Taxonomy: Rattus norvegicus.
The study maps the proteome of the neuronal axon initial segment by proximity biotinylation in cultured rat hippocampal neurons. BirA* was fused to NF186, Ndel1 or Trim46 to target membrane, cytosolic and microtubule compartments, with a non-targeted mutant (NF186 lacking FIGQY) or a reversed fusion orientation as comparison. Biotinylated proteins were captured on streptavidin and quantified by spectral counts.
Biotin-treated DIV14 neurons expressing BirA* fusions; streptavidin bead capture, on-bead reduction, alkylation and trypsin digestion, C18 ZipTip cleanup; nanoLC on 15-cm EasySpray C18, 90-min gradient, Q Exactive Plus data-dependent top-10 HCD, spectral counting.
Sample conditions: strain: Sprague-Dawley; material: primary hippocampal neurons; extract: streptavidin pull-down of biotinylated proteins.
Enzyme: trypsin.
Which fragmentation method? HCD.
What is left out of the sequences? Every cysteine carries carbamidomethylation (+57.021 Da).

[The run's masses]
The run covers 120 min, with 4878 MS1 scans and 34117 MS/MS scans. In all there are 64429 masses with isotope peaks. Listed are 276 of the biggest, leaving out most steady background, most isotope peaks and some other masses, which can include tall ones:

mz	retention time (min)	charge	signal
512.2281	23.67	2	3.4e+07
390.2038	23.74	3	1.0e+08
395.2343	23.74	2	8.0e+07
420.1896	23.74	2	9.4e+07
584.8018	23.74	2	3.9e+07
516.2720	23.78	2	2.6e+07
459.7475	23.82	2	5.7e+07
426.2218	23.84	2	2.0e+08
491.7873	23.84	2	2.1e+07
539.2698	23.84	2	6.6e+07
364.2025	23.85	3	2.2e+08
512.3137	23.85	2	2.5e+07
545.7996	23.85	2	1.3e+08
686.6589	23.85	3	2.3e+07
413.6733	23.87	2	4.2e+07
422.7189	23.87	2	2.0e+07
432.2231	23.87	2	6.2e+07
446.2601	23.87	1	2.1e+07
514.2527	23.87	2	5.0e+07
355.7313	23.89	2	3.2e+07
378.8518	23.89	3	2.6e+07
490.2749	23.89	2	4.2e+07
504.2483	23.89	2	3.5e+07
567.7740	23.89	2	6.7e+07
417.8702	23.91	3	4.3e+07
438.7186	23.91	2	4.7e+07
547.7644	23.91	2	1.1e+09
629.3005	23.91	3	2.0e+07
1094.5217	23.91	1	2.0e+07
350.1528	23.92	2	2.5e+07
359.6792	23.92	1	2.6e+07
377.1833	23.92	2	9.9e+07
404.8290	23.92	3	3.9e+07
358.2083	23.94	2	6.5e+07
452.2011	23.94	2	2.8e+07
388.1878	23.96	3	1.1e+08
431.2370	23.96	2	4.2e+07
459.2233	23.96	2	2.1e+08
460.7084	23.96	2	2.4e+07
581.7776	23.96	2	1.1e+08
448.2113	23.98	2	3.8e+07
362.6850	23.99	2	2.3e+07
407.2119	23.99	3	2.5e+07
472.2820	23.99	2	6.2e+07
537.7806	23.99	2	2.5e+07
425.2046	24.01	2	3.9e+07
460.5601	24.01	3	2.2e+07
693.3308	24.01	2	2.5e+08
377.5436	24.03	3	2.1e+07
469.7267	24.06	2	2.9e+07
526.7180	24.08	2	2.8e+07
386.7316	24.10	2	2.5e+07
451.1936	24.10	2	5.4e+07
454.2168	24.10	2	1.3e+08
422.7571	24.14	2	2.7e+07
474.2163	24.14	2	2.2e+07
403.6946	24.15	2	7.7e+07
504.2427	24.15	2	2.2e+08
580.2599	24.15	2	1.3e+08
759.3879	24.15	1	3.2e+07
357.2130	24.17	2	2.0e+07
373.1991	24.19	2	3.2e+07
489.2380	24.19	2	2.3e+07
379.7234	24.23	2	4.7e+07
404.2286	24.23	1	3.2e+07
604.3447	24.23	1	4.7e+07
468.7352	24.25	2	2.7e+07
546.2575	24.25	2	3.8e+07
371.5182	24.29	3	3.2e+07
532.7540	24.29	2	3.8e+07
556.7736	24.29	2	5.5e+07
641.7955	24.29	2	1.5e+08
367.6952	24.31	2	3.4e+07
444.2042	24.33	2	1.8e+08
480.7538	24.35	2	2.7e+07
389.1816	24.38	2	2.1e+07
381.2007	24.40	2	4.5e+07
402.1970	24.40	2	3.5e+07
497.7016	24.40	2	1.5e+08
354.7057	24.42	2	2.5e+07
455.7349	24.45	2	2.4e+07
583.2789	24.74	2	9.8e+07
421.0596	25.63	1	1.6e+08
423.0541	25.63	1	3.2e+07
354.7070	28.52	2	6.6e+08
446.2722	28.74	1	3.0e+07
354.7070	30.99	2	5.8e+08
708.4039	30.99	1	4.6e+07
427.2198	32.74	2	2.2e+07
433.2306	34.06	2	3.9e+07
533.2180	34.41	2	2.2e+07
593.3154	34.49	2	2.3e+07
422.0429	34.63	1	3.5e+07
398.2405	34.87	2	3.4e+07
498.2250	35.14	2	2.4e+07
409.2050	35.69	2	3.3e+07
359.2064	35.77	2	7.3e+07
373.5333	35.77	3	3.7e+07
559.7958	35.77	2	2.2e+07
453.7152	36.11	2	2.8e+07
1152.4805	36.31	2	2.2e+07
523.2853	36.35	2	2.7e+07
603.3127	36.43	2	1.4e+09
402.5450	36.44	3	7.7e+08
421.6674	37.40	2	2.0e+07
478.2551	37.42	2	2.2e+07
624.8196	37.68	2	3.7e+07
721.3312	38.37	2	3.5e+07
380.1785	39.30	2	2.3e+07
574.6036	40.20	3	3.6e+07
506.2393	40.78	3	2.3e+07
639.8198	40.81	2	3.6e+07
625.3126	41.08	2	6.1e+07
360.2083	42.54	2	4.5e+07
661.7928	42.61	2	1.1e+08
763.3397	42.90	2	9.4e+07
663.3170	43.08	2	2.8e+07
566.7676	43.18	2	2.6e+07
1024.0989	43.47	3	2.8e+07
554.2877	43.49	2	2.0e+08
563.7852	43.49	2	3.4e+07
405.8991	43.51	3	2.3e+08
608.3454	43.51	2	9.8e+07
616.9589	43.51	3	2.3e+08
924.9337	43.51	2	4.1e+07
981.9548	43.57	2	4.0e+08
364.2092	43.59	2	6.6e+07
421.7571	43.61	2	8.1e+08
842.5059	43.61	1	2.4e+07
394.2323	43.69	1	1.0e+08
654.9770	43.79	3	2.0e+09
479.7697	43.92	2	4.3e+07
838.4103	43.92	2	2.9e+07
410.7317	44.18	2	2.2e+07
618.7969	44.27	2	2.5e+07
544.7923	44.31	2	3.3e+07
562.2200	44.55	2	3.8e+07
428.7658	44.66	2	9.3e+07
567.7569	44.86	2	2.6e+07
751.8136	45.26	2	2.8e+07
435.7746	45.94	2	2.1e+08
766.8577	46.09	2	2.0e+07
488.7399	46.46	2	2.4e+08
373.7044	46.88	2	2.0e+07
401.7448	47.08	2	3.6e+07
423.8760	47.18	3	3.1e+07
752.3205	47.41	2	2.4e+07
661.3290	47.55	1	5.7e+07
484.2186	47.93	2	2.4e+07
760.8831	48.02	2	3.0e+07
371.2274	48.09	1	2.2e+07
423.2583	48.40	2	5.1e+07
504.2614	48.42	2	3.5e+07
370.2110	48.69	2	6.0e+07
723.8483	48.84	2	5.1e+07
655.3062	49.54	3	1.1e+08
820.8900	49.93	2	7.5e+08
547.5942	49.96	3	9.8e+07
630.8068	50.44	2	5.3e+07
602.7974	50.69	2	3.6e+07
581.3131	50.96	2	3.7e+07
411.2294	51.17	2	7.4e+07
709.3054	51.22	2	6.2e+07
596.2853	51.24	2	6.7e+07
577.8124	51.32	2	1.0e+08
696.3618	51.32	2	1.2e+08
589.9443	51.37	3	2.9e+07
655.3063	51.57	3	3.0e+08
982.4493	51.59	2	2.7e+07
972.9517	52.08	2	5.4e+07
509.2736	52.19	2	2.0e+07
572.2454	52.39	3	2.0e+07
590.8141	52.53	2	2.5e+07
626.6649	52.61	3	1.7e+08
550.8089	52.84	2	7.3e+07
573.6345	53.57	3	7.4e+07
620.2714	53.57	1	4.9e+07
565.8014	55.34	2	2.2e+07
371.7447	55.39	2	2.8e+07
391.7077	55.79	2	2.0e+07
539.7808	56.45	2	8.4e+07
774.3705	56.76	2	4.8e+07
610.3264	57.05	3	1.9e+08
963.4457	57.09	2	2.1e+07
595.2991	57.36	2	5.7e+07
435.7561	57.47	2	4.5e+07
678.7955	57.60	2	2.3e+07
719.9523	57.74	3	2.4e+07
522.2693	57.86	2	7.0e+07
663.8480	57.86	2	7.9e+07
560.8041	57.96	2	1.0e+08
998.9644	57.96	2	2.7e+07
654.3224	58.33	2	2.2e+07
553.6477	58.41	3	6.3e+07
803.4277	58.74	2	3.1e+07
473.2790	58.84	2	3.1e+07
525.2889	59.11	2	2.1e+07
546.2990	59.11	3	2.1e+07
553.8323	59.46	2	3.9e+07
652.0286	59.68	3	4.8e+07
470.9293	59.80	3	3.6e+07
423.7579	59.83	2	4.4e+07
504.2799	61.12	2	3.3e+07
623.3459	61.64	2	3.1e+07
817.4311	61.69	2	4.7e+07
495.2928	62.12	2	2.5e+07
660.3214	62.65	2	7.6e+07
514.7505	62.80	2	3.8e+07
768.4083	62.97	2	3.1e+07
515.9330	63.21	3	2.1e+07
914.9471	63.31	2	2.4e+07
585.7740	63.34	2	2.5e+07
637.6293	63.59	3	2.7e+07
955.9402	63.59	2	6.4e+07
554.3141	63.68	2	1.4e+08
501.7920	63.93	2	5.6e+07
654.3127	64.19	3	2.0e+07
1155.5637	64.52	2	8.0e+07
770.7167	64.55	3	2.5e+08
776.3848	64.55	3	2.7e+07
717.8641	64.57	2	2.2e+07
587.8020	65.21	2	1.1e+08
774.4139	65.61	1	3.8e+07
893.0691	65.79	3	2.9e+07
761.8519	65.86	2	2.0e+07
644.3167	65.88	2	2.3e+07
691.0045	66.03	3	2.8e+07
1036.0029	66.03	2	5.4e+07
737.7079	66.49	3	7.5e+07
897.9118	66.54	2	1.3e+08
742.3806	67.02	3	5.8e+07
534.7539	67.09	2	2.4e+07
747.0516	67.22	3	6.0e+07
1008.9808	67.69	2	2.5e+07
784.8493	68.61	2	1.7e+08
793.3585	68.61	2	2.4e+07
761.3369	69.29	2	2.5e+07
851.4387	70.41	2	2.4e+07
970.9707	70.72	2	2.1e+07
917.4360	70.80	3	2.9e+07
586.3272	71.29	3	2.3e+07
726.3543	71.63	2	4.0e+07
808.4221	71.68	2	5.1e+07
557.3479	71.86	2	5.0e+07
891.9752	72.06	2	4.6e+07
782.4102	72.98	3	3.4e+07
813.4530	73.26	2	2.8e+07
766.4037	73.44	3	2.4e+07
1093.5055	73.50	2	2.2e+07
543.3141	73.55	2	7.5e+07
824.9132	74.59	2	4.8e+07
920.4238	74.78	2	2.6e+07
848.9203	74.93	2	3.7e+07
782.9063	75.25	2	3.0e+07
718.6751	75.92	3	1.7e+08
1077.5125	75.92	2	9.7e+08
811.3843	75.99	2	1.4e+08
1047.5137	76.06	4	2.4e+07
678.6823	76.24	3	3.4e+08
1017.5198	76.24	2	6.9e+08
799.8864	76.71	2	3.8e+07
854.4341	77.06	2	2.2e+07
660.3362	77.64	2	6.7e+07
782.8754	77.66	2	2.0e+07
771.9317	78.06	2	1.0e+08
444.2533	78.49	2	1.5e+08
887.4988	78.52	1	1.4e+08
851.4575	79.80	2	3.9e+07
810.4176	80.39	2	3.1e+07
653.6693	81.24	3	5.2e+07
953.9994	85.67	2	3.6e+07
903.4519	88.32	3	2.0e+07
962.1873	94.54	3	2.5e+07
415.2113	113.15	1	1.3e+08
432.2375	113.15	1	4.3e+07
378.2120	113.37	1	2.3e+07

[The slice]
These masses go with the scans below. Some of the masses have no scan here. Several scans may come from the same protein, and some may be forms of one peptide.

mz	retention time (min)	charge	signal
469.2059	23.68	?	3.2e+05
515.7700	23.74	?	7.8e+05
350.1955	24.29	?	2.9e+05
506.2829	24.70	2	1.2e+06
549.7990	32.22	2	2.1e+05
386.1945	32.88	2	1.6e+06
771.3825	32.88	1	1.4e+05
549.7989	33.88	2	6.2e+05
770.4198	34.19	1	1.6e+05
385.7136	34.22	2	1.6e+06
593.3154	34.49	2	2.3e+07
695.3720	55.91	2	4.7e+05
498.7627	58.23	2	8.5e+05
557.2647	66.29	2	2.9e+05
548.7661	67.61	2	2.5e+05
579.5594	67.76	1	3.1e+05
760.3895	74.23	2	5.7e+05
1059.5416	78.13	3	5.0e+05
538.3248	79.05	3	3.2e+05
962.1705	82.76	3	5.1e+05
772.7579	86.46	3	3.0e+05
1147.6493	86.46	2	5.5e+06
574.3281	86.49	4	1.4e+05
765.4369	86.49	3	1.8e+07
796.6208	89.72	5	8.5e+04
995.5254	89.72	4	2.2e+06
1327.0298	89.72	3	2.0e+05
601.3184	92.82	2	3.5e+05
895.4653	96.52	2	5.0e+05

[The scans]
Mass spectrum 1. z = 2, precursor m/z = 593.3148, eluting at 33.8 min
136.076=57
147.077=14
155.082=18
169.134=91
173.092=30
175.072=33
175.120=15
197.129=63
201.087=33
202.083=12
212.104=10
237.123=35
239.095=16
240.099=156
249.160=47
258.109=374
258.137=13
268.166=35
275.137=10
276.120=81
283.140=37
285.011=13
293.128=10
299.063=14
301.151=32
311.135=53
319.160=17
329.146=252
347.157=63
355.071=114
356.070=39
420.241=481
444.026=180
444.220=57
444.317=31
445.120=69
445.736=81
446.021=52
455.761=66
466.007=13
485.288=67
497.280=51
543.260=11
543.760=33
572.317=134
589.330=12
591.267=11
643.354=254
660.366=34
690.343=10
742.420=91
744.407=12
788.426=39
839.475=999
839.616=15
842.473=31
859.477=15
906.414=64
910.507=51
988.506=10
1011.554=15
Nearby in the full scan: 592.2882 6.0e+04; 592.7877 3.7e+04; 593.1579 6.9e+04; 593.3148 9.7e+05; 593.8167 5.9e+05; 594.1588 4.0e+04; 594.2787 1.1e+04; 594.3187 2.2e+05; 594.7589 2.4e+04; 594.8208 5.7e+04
What each peak is: a(2) at 147.077 | int. TA-H2O at 155.082 | int. PV-CO at 169.134 | int. TA at 173.092 | b(2) at 175.072 | y(1) at 175.120 | int. PV at 197.129 | int. PN at 212.104 | b(3)-H2O at 258.109 | int. APV at 268.166 | b(3) at 276.120 | a(4) at 319.160 | b(4)-H2O at 329.146 | b(4) at 347.157 | y(8)++ at 420.241 | y(9)++ at 455.761 | y(4) at 485.288 | y(10)-H2O++ at 497.280 | y(5) at 572.317 | y(6) at 643.354 | y(7) at 742.420 | y(8) at 839.475 | y(9) at 910.507 | y(10) at 1011.554
Assignment: SSTAPVASPNVR (99%)

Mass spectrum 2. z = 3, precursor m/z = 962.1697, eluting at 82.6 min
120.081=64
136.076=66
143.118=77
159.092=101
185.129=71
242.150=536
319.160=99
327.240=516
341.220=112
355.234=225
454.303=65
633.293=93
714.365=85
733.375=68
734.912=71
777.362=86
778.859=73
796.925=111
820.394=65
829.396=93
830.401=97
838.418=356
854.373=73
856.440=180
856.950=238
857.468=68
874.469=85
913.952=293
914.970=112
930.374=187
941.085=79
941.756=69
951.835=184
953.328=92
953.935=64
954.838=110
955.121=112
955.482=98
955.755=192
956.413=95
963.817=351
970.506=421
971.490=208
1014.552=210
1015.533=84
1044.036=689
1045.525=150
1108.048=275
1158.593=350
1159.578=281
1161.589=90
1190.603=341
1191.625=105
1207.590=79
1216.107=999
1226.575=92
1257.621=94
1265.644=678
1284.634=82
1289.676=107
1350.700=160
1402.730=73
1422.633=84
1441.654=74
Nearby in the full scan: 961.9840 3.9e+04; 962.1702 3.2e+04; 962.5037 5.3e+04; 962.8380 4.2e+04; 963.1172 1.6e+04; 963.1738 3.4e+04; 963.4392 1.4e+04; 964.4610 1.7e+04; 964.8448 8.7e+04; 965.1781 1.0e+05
What each peak is: imm(F) at 120.081 | b(2) at 185.129 | b(3) at 242.150 | a(4) at 327.240 | int. AGIV at 341.220 | b(4) at 355.234 | b(5) at 454.303 | y(12)++ at 734.912 | y(14)++ at 856.440 | y(14)++ 13C at 856.950 | y(15)++ at 913.952 | y(16)++ at 970.506 | y(17)++ at 1044.036 | y(19)++ at 1158.593 | b(21)-NH3++ at 1190.603 | y(20)-NH3++ at 1207.590 | y(20)++ at 1216.107 | y(21)++ at 1265.644 | b(12)-H2O at 1284.634 | b(23)-H2O++ at 1289.676 | y(23)++ at 1350.700
Assignment: LAGIVDTQFIDENPELFQLRPAQNR (90%)

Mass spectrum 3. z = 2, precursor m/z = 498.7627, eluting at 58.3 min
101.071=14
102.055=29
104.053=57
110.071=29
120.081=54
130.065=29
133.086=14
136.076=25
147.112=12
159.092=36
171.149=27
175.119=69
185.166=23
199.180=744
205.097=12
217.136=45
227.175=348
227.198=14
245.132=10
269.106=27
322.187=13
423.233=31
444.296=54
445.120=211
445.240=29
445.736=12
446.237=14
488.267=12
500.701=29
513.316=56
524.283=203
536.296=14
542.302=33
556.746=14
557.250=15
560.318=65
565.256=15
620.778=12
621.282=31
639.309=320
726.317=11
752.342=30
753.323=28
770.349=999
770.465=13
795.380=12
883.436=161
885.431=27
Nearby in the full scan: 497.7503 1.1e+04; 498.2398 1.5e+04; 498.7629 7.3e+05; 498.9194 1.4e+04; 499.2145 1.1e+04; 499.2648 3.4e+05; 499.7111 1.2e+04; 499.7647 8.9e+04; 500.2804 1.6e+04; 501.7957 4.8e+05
What each peak is: imm(M) at 104.053 | imm(F) at 120.081 | y(1) at 175.119 | a(2) at 199.180 | int. LM-CO at 217.136 | b(2) at 227.175 | int. LM at 245.132 | y(2) at 322.187 | y(3) at 423.233 | y(4) at 524.283 | y(5) at 639.309 | y(6)-H2O at 752.342 | y(6)-NH3 at 753.323 | y(6) at 770.349 | y(7) at 883.436
Assignment: LLMDTTFR (99%)

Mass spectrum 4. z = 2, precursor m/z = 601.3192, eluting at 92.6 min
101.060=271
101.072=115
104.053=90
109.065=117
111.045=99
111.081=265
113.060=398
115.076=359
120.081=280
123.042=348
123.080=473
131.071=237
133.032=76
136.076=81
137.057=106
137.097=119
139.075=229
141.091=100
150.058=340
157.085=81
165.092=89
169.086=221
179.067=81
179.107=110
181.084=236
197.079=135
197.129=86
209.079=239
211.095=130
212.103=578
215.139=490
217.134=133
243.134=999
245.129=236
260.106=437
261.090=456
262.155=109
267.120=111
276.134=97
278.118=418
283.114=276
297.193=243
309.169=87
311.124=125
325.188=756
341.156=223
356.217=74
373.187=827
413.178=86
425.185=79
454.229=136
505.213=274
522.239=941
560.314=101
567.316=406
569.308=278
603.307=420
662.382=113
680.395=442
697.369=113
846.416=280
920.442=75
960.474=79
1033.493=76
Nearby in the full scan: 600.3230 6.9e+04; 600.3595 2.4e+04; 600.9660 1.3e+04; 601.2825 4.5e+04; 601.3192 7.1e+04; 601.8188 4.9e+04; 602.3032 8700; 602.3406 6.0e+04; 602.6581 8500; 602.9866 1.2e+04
What each peak is: imm(Q) at 101.072 | imm(M) at 104.053 | imm(F) at 120.081 | y(1) at 150.058 | a(2) at 215.139 | b(2) at 243.134 | y(2)-H2O at 260.106 | y(2)-NH3 at 261.090 | y(2) at 278.118 | int. IPN at 325.188 | b(3) at 356.217 | int. PFQ at 373.187 | y(3) at 425.185 | y(4)-NH3 at 505.213 | y(4) at 522.239 | b(5) at 567.316 | int. PNIPF at 569.308 | b(6)-H2O at 662.382 | b(6) at 680.395 | int. PNIPFQ at 697.369 | y(7) at 846.416
Assignment: ELIPNIPFQM (99%)

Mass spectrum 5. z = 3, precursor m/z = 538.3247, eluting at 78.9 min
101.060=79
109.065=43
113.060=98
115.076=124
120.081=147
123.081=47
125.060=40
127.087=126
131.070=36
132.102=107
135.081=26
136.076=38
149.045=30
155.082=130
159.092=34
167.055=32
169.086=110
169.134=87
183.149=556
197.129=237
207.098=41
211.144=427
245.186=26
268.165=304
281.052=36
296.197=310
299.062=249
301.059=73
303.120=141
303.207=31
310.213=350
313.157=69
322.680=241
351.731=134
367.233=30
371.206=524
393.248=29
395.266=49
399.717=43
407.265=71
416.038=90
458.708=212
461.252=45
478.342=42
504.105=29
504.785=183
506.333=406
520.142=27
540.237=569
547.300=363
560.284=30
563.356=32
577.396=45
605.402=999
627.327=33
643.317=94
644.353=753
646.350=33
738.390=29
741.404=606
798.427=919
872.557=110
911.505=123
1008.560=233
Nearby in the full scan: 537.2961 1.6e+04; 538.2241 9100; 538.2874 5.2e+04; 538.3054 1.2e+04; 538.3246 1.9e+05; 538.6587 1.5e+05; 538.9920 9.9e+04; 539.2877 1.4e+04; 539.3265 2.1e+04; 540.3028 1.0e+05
What each peak is: imm(F) at 120.081 | int. GP-CO at 127.087 | int. GP at 155.082 | int. VP-CO at 169.134 | a(2) at 183.149 | int. VP at 197.129 | b(2) at 211.144 | int. PIG at 268.165 | int. VPV at 296.197 | b(3) at 310.213 | y(6)++ at 322.680 | int. VPIG at 367.233 | y(7)++ at 371.206 | int. PVVP at 393.248 | int. VPVV at 395.266 | y(8)++ at 399.717 | b(4) at 407.265 | a(5) at 478.342 | y(10)++ at 504.785 | b(5) at 506.333 | y(5) at 547.300 | int. PVVPIG at 563.356 | b(6) at 605.402 | y(6)-NH3 at 627.327 | y(6) at 644.353 | y(7) at 741.404 | y(8) at 798.427 | b(9) at 872.557 | y(9) at 911.505 | y(10) at 1008.560
Assignment: PIVPVVPIGPPPAGFR (99%)

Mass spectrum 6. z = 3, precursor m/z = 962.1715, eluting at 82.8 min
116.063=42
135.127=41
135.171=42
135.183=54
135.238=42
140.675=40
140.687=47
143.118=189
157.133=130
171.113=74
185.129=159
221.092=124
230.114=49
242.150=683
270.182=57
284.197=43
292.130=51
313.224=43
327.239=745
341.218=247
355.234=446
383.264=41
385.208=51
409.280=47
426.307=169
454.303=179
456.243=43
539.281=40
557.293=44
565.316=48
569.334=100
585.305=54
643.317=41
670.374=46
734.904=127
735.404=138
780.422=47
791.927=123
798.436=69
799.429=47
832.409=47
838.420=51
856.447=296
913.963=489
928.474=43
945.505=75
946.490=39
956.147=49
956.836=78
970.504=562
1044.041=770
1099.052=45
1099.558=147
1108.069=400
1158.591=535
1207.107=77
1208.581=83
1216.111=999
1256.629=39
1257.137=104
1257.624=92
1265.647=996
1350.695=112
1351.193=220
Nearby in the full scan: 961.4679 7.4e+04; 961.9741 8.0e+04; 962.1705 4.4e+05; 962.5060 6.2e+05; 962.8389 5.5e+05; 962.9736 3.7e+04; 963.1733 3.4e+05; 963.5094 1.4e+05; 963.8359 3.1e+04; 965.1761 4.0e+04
Same precursor as scan 2 and at about the same time. Recurring here: that scan's y(14)++, y(15)++, y(16)++, y(17)++, y(19)++, y(20)++, y(21)++ and y(23)++.
What each peak is: int. GI-CO at 143.118 | a(2) at 157.133 | int. GI at 171.113 | b(2) at 185.129 | int. TQ at 230.114 | b(3) at 242.150 | int. GIV at 270.182 | a(4) at 327.239 | int. AGIV at 341.218 | b(4) at 355.234 | int. GIVD at 385.208 | a(5) at 426.307 | b(5) at 454.303 | y(9)++ at 565.316 | b(6) at 569.334 | y(5) at 585.305 | b(7) at 670.374 | y(12)++ at 734.904 | y(12)++ 13C at 735.404 | b(8)-H2O at 780.422 | y(13)++ at 791.927 | b(8) at 798.436 | y(14)++ at 856.447 | y(15)++ at 913.963 | b(9)-NH3 at 928.474 | b(9) at 945.505 | y(16)++ at 970.504 | y(17)++ at 1044.041 | y(18)-NH3++ at 1099.558 | y(18)++ at 1108.069 | y(19)++ at 1158.591 | y(20)-H2O++ at 1207.107 | y(20)++ at 1216.111 | y(21)-H2O++ at 1256.629 | y(21)-NH3++ at 1257.137 | y(21)++ at 1265.647 | y(23)++ at 1350.695 | y(23)++ 13C at 1351.193
Assignment: LAGIVDTQFIDENPELFQLRPAQNR (99%)

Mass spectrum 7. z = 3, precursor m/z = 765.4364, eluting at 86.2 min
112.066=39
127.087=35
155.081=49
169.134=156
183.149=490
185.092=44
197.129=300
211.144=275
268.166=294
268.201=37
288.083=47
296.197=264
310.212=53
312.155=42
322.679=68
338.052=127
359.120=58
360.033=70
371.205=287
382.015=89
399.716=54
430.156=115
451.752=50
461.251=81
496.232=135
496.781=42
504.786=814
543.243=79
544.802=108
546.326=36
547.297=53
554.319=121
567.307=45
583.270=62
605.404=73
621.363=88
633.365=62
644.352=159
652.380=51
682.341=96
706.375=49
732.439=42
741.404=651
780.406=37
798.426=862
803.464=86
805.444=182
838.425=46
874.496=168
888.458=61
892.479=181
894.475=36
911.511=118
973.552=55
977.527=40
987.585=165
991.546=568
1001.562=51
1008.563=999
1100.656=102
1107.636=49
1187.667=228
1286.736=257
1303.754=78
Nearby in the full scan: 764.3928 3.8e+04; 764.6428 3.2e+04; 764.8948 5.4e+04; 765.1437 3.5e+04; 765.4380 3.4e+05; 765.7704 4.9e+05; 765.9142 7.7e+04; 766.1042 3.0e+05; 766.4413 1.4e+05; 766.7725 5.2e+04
Against scan 5, the neutral mass is about 681.34 Da heavier. Recurring here: that scan's y(6)++, y(7), y(7)++, y(8), y(8)++, y(9), y(10) and y(10)++. Shifted by that mass: that scan's b(2) to 892.479 (b(9) here), b(3) to 991.546 (b(10) here), b(5) to 1187.667 (b(12) here), b(6) to 1286.736 (b(13) here).
What each peak is: int. GP-CO at 127.087 | int. GP at 155.081 | int. PV-CO at 169.134 | int. PI-CO at 183.149 | int. SP at 185.092 | int. PV at 197.129 | int. PI at 211.144 | int. PIG at 268.166 | int. VPV at 296.197 | int. PIV at 310.212 | int. PVD at 312.155 | y(6)++ at 322.679 | y(7)++ at 371.205 | y(8)++ at 399.716 | y(10)++ at 504.786 | y(5) at 547.297 | y(11)++ at 554.319 | int. PIVPVV at 605.404 | int. PVDPIV at 621.363 | y(6) at 644.352 | y(13)++ at 652.380 | b(7) at 682.341 | y(7) at 741.404 | y(8) at 798.426 | b(9) at 892.479 | y(9)-NH3 at 894.475 | y(9) at 911.511 | b(10) at 991.546 | y(10) at 1008.563 | y(11) at 1107.636 | b(12) at 1187.667 | b(13) at 1286.736 | y(13) at 1303.754
Assignment: VSPSPVDPIVPVVPIGPPPAGFR (99%)

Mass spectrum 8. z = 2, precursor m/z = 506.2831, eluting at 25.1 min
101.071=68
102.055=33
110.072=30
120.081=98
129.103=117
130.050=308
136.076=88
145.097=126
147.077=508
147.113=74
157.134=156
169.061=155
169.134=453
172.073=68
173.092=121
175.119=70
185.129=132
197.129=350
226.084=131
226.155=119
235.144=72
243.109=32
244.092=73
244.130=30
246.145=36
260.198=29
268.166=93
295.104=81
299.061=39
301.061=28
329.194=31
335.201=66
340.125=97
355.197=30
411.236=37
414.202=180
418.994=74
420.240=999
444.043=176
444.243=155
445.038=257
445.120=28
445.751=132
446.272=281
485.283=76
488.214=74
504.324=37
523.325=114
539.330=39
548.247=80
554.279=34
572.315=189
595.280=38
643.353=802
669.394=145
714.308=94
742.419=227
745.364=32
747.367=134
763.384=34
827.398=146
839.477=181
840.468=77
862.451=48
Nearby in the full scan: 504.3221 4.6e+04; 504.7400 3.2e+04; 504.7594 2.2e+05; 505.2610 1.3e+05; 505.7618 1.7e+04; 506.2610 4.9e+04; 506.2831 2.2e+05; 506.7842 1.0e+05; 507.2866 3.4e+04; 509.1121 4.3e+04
Against scan 1, this peptide measures about 174.06 Da lighter. Shared peaks include scan 1's y(1), y(4), y(5), y(6), y(7), y(8) and y(8)++. Moved by the same mass: that scan's b(4) to 173.092 (b(2) here).
What each peak is: a(2) at 145.097 | b(2) at 173.092 | y(1) at 175.119 | int. APV at 268.166 | int. PVAS at 355.197 | y(8)-H2O++ at 411.236 | y(8)++ at 420.240 | y(4) at 485.283 | y(5) at 572.315 | y(6) at 643.353 | y(7) at 742.419 | y(8) at 839.477
Assignment: TAPVASPNVR (99%)

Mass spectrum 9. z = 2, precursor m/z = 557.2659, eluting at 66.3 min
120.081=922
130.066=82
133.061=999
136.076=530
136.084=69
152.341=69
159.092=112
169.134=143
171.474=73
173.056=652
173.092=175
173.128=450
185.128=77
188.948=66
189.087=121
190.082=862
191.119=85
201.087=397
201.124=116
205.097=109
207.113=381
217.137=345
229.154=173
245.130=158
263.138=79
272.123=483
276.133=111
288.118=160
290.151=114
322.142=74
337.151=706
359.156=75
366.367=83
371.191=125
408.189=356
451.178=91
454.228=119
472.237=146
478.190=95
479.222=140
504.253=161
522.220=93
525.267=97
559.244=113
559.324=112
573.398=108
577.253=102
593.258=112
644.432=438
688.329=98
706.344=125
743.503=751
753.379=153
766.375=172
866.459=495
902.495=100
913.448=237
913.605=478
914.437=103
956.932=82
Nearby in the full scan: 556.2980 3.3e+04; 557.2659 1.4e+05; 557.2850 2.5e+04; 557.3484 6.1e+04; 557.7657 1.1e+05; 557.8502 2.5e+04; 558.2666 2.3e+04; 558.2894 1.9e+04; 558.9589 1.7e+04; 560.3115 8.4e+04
What each peak is: imm(F) at 120.081 | y(1) at 133.061 | imm(Y) at 136.076 | y(2)-NH3 at 173.056 | int. EA-CO at 173.092 | int. AL at 185.128 | y(2) at 190.082 | int. EA at 201.087 | int. FG at 205.097 | a(2) at 207.113 | int. AFG at 276.133 | int. SEA at 288.118 | int. AAF at 290.151 | b(3) at 322.142 | y(3) at 337.151 | y(4) at 408.189 | b(4) at 451.178 | y(5) at 479.222 | b(5) at 522.220 | b(7)-H2O at 688.329 | b(7) at 706.344
Assignment: AYSEALAAFGN (99%)

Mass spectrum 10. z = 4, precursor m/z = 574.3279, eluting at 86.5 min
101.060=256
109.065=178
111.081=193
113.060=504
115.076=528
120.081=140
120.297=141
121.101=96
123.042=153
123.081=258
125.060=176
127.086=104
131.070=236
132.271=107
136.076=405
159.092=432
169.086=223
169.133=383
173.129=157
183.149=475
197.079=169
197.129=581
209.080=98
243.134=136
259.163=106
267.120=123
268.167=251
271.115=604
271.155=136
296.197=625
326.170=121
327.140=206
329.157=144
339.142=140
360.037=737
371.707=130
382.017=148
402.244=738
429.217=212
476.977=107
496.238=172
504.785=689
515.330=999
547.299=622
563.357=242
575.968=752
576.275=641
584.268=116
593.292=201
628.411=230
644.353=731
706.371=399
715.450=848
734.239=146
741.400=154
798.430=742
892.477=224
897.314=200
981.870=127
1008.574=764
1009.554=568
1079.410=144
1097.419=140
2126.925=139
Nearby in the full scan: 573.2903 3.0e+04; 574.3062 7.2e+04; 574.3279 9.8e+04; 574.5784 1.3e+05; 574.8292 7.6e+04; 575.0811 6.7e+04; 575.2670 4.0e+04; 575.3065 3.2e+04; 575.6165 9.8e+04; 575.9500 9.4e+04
The same neutral mass as scan 7, in a different charge state and at about the same time. Shared peaks include scan 7's b(9), y(5), y(6), y(7), y(8), y(10) and y(10)++.
What each peak is: imm(F) at 120.081 | y(10)++ at 504.785 | y(5) at 547.299 | y(6) at 644.353 | y(7) at 741.400 | y(8) at 798.430 | b(9) at 892.477 | y(10) at 1008.574
Assignment: VSPSPVDPIVPVVPIGPPPAGFR (90%)

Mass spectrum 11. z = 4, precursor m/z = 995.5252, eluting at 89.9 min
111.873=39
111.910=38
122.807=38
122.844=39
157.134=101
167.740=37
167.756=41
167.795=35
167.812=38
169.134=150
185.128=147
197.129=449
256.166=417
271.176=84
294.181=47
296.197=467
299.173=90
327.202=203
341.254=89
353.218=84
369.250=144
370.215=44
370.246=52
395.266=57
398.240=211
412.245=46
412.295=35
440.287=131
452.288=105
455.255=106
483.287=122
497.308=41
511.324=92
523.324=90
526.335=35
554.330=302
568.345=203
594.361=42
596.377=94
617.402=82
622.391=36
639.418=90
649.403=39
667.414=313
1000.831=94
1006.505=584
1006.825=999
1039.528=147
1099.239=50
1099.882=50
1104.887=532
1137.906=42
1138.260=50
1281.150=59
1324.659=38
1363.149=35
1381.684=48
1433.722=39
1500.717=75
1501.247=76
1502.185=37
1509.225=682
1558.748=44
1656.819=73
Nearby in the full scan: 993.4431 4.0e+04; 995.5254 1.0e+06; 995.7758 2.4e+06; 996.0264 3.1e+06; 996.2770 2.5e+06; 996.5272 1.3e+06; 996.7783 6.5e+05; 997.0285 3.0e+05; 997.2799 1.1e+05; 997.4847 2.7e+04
What each peak is: a(2) at 157.134 | int. VP-CO at 169.134 | b(2) at 185.128 | int. VP at 197.129 | b(3) at 256.166 | y(2) at 294.181 | int. VPV at 296.197 | int. AAGV at 299.173 | int. AIAA at 327.202 | a(4) at 341.254 | int. GVPV at 353.218 | b(4) at 369.250 | int. VPVV at 395.266 | a(5) at 412.295 | b(5) at 440.287 | b(6) at 511.324 | b(7) at 568.345 | y(5) at 617.402 | a(8) at 639.418 | b(8)-H2O at 649.403 | b(8) at 667.414 | y(27)+++ at 1006.505 | y(28)+++ at 1039.528 | y(30)+++ at 1104.887 | y(31)+++ at 1137.906 | y(22)++ at 1281.150 | y(23)++ at 1324.659 | y(24)++ at 1381.684 | y(27)-NH3++ at 1500.717
Assignment: AIAIAAGVPVVPGTNSPINSLHEAHEFSNTYGFPIIFK (90%)

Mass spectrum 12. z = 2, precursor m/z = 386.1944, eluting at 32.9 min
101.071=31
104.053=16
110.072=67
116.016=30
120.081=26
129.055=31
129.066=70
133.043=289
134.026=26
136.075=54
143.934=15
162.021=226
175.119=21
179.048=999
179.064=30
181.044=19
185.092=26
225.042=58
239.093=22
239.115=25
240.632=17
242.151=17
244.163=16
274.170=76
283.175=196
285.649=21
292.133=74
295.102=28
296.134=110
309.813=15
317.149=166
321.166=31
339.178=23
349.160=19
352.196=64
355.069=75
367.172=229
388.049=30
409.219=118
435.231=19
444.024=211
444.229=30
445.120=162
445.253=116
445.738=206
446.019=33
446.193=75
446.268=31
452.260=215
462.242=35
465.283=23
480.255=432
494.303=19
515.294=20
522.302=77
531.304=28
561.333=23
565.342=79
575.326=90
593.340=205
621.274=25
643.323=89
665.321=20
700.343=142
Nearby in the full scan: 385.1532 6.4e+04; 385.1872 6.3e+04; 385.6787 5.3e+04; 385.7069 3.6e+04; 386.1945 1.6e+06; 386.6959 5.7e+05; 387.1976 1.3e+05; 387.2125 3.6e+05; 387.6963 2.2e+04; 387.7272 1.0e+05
What each peak is: a(2) at 101.071 | imm(H) at 110.072 | b(2) at 129.066 | imm(C(cam)) at 133.043 | y(1) at 179.048 | int. TH at 239.115 | b(5)++ at 240.632 | y(2) at 292.133 | int. GTH at 296.134 | a(4) at 339.178 | b(4)-H2O at 349.160 | int. THI at 352.196 | b(4) at 367.172 | int. GTHI at 409.219 | a(5) at 452.260 | b(5)-H2O at 462.242 | int. THIL at 465.283 | b(5) at 480.255 | a(6) at 565.342 | b(6)-H2O at 575.326 | b(6) at 593.340 | y(5) at 643.323 | y(6) at 700.343
Assignment: AGTHILC (95%)

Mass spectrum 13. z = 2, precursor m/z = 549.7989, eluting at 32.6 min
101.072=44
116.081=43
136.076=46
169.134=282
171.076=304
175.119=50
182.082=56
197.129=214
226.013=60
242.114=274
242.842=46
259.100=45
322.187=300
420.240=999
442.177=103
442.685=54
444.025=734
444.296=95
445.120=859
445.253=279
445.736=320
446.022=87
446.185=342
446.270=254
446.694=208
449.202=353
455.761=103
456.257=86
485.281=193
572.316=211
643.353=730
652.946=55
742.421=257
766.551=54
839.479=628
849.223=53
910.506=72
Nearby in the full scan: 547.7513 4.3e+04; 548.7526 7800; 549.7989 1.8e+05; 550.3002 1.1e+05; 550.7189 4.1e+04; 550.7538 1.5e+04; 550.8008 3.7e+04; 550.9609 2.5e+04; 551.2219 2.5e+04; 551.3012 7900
Against scan 8, this peptide measures about 87.03 Da heavier. Shared peaks include that scan's y(1), y(4), y(5), y(6), y(7), y(8) and y(8)++.
What each peak is: int. PV-CO at 169.134 | b(2)-H2O at 171.076 | y(1) at 175.119 | int. PV at 197.129 | b(3)-H2O at 242.114 | y(8)++ at 420.240 | y(9)++ at 455.761 | y(4) at 485.281 | y(5) at 572.316 | y(6) at 643.353 | y(7) at 742.421 | y(8) at 839.479 | y(9) at 910.506
Assignment: STAPVASPNVR (99%)

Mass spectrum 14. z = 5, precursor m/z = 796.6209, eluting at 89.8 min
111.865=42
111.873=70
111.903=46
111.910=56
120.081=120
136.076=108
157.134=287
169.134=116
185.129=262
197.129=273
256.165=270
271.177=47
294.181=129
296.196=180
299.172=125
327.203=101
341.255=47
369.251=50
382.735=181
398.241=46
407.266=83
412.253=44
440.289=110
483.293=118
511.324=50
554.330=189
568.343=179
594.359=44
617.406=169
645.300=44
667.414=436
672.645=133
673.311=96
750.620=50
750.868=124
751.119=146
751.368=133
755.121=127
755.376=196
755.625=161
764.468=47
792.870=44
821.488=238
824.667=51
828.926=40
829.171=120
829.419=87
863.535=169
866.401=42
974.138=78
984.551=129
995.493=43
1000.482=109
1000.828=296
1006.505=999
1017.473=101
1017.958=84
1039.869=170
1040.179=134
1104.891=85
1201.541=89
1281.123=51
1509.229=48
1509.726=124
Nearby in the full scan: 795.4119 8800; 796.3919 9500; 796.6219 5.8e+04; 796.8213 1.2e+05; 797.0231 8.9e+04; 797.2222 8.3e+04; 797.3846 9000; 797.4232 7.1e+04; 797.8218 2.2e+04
The same neutral mass as scan 11, in a different charge state and at about the same time. The peaks in common include scan 11's b(6), b(7), b(8), y(2), y(5), y(22)++, y(27)+++ and y(30)+++.
What each peak is: imm(F) at 120.081 | imm(Y) at 136.076 | a(2) at 157.134 | int. VP-CO at 169.134 | b(2) at 185.129 | int. VP at 197.129 | b(3) at 256.165 | y(2) at 294.181 | int. VPV at 296.196 | int. AAGV at 299.172 | int. AIAA at 327.203 | a(4) at 341.255 | b(4) at 369.251 | y(6)++ at 382.735 | y(3) at 407.266 | b(5) at 440.289 | b(6) at 511.324 | b(7) at 568.343 | y(5) at 617.406 | b(8) at 667.414 | b(9) at 764.468 | y(7) at 821.488 | b(10) at 863.535 | y(26)+++ at 974.138 | y(8) at 984.551 | y(27)+++ at 1006.505 | y(30)+++ at 1104.891 | y(22)++ at 1281.123 | y(27)++ at 1509.229 | y(27)++ 13C at 1509.726
Assignment: AIAIAAGVPVVPGTNSPINSLHEAHEFSNTYGFPIIFK (90%)

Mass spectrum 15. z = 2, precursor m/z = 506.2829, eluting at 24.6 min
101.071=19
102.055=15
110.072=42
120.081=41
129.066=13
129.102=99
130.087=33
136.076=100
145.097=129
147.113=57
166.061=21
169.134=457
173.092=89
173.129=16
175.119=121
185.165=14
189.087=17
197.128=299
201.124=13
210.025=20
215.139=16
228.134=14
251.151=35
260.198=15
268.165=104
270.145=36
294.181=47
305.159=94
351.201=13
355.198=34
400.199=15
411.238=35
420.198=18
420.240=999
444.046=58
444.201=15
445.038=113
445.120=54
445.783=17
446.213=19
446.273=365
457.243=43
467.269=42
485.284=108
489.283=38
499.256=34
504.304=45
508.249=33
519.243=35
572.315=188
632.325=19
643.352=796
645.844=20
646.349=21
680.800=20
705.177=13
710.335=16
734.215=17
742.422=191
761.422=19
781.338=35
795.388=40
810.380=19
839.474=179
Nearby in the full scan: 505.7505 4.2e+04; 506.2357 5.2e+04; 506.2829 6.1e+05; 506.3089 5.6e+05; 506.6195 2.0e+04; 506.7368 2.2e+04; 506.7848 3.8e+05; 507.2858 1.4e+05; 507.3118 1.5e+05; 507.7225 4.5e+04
Same precursor as scan 8. Shared peaks include that scan's b(2), y(1), y(4), y(5), y(6), y(7), y(8) and y(8)++.
What each peak is: a(2) at 145.097 | int. PV-CO at 169.134 | b(2) at 173.092 | y(1) at 175.119 | int. PV at 197.128 | int. APV at 268.165 | b(3) at 270.145 | b(4)-H2O at 351.201 | int. PVAS at 355.198 | y(8)-H2O++ at 411.238 | y(8)++ at 420.240 | y(4)-H2O at 467.269 | y(4) at 485.284 | y(5) at 572.315 | y(6) at 643.352 | y(7) at 742.422 | y(8) at 839.474
Assignment: TAPVASPNVR (99%)

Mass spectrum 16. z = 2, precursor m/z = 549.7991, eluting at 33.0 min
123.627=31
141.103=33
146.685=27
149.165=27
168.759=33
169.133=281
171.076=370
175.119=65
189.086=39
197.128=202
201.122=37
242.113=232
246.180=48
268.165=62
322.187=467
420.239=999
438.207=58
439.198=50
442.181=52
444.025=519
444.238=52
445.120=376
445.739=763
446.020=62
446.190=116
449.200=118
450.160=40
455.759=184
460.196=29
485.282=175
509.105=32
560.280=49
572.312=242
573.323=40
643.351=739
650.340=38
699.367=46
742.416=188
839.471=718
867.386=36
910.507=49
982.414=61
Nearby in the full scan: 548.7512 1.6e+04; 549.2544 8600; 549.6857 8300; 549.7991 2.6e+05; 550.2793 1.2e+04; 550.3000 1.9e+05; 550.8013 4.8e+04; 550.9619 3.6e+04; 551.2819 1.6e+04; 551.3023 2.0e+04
Same precursor as scan 13 and at about the same time. Shared peaks include scan 13's y(4), y(5), y(6), y(7), y(8), y(8)++, y(9) and y(9)++.
What each peak is: int. PV-CO at 169.133 | b(2)-H2O at 171.076 | y(1) at 175.119 | b(2) at 189.086 | int. PV at 197.128 | b(3)-H2O at 242.113 | int. APV at 268.165 | y(8)++ at 420.239 | y(9)++ at 455.759 | y(4) at 485.282 | y(5) at 572.312 | y(6) at 643.351 | y(7) at 742.416 | y(8) at 839.471 | y(9) at 910.507
Assignment: STAPVASPNVR (99%)

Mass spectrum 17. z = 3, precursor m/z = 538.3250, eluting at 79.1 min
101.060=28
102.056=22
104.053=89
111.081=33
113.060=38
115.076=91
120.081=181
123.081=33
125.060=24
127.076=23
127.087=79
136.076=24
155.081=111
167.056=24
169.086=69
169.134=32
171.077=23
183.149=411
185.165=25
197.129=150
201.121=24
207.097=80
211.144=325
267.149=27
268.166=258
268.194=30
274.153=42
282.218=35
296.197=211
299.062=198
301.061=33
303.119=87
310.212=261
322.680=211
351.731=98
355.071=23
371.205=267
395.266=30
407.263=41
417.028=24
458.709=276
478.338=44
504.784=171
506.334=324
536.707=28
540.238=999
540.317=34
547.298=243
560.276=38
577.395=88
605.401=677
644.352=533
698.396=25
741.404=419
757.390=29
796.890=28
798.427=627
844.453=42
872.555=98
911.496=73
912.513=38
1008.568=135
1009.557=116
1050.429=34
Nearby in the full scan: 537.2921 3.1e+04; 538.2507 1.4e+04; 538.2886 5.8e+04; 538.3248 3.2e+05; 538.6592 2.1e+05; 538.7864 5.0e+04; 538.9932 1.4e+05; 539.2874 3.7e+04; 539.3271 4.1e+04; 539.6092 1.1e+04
The same precursor as scan 5 and at about the same time. The peaks in common include that scan's y(5), y(6), y(6)++, y(7), y(7)++, y(8), y(10) and y(10)++.
What each peak is: imm(F) at 120.081 | int. GP-CO at 127.087 | int. GP at 155.081 | int. VP-CO at 169.134 | a(2) at 183.149 | int. VP at 197.129 | b(2) at 211.144 | int. PIG at 268.166 | y(5)++ at 274.153 | a(3) at 282.218 | int. VPV at 296.197 | b(3) at 310.212 | y(6)++ at 322.680 | y(7)++ at 371.205 | int. VPVV at 395.266 | b(4) at 407.263 | a(5) at 478.338 | y(10)++ at 504.784 | b(5) at 506.334 | y(5) at 547.298 | b(6) at 605.401 | y(6) at 644.352 | y(7) at 741.404 | y(8) at 798.427 | b(9) at 872.555 | y(10) at 1008.568
Assignment: PIVPVVPIGPPPAGFR (99%)

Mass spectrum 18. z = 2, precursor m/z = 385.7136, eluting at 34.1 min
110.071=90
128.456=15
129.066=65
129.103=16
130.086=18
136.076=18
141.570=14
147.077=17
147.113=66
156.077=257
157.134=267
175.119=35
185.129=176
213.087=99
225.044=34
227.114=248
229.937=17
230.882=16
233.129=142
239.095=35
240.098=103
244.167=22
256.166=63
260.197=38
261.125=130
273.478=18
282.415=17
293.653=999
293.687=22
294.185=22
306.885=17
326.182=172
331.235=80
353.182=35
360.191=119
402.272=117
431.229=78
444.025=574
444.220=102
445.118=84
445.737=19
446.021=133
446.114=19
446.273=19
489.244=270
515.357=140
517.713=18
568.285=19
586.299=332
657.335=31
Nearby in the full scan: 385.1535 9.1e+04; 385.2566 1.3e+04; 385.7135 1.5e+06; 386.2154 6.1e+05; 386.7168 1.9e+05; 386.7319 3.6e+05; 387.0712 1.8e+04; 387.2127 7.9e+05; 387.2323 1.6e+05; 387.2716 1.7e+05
What each peak is: imm(H) at 110.071 | imm(Y) at 136.076 | y(1) at 156.077 | a(2) at 157.134 | b(2) at 185.129 | y(2) at 227.114 | int. PY-CO at 233.129 | int. PY at 261.125 | y(5)++ at 293.653 | y(3) at 326.182 | int. PYV at 360.191 | int. APYV at 431.229 | y(4) at 489.244 | y(5) at 586.299 | y(6) at 657.335
Assignment: IAPYVAH (99%)

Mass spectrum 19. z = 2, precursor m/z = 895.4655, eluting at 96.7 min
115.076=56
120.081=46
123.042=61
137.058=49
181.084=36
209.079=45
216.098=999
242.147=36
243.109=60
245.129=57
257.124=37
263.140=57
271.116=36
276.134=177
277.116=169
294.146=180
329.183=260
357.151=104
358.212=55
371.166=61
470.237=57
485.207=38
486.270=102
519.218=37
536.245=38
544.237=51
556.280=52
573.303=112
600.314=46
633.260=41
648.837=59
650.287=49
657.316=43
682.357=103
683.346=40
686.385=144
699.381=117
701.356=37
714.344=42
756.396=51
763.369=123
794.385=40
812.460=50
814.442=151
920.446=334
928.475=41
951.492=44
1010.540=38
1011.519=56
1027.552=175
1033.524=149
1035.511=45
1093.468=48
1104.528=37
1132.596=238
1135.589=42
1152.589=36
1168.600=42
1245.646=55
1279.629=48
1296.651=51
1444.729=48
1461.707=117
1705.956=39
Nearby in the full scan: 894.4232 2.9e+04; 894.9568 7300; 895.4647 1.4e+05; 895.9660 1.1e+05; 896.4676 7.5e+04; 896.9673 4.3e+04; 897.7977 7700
What each peak is: imm(F) at 120.081 | b(2) at 216.098 | int. LQ at 242.147 | int. QN at 243.109 | int. PF at 245.129 | int. QQ at 257.124 | y(2)-H2O at 276.134 | y(2)-NH3 at 277.116 | y(2) at 294.146 | b(3) at 329.183 | int. NNQ at 357.151 | int. IPF at 358.212 | int. NQQ at 371.166 | int. LNNQ at 470.237 | int. NNQQ at 485.207 | int. PFLQ at 486.270 | y(4)-NH3 at 519.218 | y(4) at 536.245 | b(5)-NH3 at 556.280 | b(5) at 573.303 | int. PFLQN at 600.314 | y(5)-NH3 at 633.260 | y(5) at 650.287 | b(6) at 686.385 | int. PFLQNV at 699.381 | y(6) at 763.369 | b(7) at 814.442 | b(8) at 928.475 | b(9)-NH3 at 1010.540 | b(9) at 1027.552 | y(9) at 1104.528 | y(12)-NH3 at 1444.729
Assignment: TNIPFLQNVLNNQQF (99%)

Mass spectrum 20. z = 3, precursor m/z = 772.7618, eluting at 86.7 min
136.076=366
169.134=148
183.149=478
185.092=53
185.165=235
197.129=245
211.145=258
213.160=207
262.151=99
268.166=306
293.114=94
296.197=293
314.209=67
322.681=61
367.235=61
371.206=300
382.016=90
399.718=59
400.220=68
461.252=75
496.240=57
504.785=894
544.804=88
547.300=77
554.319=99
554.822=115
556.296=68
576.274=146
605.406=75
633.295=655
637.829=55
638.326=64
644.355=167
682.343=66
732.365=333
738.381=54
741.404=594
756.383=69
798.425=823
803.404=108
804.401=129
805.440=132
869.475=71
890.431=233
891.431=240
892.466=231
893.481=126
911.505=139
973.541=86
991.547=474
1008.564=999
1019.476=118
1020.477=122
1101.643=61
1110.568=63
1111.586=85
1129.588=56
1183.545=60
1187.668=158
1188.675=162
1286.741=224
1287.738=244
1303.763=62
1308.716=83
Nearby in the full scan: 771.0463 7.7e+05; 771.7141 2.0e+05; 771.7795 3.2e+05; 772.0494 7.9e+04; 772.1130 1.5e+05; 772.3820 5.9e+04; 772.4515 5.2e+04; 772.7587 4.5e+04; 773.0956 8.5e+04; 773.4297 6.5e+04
What each peak is: -
Assignment: none found

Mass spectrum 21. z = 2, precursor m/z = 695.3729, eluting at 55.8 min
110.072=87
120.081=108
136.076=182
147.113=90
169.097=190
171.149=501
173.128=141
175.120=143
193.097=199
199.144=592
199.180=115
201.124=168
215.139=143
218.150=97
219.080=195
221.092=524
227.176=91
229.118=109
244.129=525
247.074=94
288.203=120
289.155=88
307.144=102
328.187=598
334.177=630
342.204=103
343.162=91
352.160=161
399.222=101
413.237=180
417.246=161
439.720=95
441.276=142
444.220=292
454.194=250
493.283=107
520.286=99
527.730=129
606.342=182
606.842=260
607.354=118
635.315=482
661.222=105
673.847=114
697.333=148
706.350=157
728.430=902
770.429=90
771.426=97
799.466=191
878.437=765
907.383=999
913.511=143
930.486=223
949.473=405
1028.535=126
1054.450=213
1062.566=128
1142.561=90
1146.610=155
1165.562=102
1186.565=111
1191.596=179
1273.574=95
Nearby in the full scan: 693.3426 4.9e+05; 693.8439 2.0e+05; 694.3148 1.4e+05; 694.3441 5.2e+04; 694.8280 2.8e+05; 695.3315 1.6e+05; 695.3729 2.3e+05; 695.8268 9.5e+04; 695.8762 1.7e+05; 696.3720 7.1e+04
What each peak is: imm(H) at 110.072 | a(2) at 171.149 | b(2) at 199.144 | y(2) at 244.129 | b(3) at 328.187 | int. VEI at 342.204 | int. VEIA at 413.237 | y(8)++ at 439.720 | b(4) at 441.276 | int. PATHL at 520.286 | int. PATHLD at 635.315 | y(8) at 878.437 | y(9) at 949.473 | y(10) at 1062.566 | b(11) at 1146.610 | y(11) at 1191.596
Assignment: VVEIAPATHLDPQ (75%)

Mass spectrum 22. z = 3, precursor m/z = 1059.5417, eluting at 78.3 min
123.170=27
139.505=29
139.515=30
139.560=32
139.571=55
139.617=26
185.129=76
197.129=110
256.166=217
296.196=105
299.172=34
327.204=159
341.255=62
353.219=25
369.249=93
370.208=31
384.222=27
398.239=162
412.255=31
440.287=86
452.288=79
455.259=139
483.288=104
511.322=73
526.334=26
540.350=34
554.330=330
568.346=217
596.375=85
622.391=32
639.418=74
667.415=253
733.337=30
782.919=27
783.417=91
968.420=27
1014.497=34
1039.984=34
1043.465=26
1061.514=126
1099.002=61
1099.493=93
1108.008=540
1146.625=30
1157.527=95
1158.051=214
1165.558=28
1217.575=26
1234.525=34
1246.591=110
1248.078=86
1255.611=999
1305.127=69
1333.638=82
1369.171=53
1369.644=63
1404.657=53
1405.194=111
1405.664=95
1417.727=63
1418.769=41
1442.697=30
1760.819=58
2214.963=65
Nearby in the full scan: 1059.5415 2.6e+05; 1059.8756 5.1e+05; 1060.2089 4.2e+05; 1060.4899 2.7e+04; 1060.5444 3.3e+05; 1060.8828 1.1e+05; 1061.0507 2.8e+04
Against scan 14, the neutral mass is about 802.46 Da lighter. The peaks in common include that scan's b(2), b(3), b(4), b(5), b(6), b(7) and b(8). Moved by the same mass, divided by the ion's charge: that scan's y(27)++ to 1108.008 (y(20)++ here).
What each peak is: b(2) at 185.129 | int. VP at 197.129 | b(3) at 256.166 | int. VPV at 296.196 | int. AAGV at 299.172 | int. AIAA at 327.204 | a(4) at 341.255 | int. GVPV at 353.219 | b(4) at 369.249 | b(5) at 440.287 | b(6) at 511.322 | a(7) at 540.350 | b(7) at 568.346 | a(8) at 639.418 | b(8) at 667.415 | y(8) at 968.420 | y(20)-H2O++ at 1099.002 | y(20)-NH3++ at 1099.493 | y(20)++ at 1108.008 | y(21)++ at 1157.527 | y(10) at 1234.525 | y(23)-H2O++ at 1246.591 | y(23)++ at 1255.611 | y(24)++ at 1305.127 | y(25)++ at 1333.638 | y(26)++ at 1369.171 | y(27)++ at 1404.657 | y(20) at 2214.963
Assignment: AIAIAAGVPVVPGTNSPINSLHEAHEFSNTY (90%)

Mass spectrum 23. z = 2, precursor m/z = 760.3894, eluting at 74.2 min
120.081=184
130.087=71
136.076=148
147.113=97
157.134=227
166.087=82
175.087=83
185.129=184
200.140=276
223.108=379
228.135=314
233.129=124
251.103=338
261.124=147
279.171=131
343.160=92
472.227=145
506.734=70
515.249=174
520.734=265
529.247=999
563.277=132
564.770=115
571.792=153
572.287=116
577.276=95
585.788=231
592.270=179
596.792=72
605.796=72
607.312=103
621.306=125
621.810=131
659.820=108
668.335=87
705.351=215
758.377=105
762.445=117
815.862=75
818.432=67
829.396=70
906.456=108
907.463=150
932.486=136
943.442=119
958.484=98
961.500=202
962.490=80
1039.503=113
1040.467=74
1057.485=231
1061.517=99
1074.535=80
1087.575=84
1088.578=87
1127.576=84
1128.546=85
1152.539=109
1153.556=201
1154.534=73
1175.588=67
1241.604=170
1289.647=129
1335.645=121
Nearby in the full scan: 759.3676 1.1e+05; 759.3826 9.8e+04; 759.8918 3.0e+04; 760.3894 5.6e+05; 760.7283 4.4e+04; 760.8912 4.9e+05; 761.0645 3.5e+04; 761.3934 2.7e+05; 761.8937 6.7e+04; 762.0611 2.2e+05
What each peak is: imm(F) at 120.081 | imm(Y) at 136.076 | a(2) at 157.134 | y(1) at 166.087 | b(2) at 185.129 | y(2) at 279.171 | b(11)++ at 621.306 | b(11)++ 13C at 621.810 | y(11)-NH3++ at 659.820 | y(11)++ at 668.335 | b(10) at 1127.576 | b(11) at 1241.604 | y(11) at 1335.645
Assignment: IAPYVAHNFNNLF (50%)

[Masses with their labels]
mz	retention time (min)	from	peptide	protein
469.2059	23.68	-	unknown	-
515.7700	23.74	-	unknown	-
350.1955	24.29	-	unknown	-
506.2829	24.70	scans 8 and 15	TAPVASPNVR	Pc
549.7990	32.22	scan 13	STAPVASPNVR	Pc
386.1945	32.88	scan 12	AGTHILC	Pc
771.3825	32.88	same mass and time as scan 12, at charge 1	AGTHILC	Pc
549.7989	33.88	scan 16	STAPVASPNVR	Pc
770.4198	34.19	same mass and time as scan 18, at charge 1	IAPYVAH	Pc
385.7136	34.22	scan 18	IAPYVAH	Pc
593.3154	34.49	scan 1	SSTAPVASPNVR	Pc
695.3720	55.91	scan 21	VVEIAPATHLDPQ (uncertain)	Pc, if the peptide is right
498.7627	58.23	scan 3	LLMDTTFR	Pc
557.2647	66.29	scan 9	AYSEALAAFGN	Pc
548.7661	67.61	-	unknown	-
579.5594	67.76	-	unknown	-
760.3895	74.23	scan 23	IAPYVAHNFNNLF (only a guess)	Pc, if the peptide is right
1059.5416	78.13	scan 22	AIAIAAGVPVVPGTNSPINSLHEAHEFSNTY	Pc
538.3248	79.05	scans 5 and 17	PIVPVVPIGPPPAGFR	Pc
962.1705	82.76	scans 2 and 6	LAGIVDTQFIDENPELFQLRPAQNR	Pc
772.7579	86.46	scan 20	unknown	-
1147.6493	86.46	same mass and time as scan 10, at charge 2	VSPSPVDPIVPVVPIGPPPAGFR	Pc
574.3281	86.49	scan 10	VSPSPVDPIVPVVPIGPPPAGFR	Pc
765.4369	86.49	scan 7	VSPSPVDPIVPVVPIGPPPAGFR	Pc
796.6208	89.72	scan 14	AIAIAAGVPVVPGTNSPINSLHEAHEFSNTYGFPIIFK	Pc
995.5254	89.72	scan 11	AIAIAAGVPVVPGTNSPINSLHEAHEFSNTYGFPIIFK	Pc
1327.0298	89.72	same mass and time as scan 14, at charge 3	AIAIAAGVPVVPGTNSPINSLHEAHEFSNTYGFPIIFK	Pc
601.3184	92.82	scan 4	ELIPNIPFQM	Pc
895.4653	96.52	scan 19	TNIPFLQNVLNNQQF	Pc

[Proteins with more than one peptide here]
- Scans 1, 2, 3, 4, 5, 6, 7, 8, 9, 10, 11, 12, 13, 14, 15, 16, 17, 18, 19 and 22: 14 peptides of Pyruvate carboxylase, mitochondrial (Pc, P52873). These scans cover residues 19-30, 157-194, 220-230, 457-496, 520-542, 564-571, 590-596, 632-641 and 733-739 of its 1178 residues. Scans 21 and 23 may belong here too.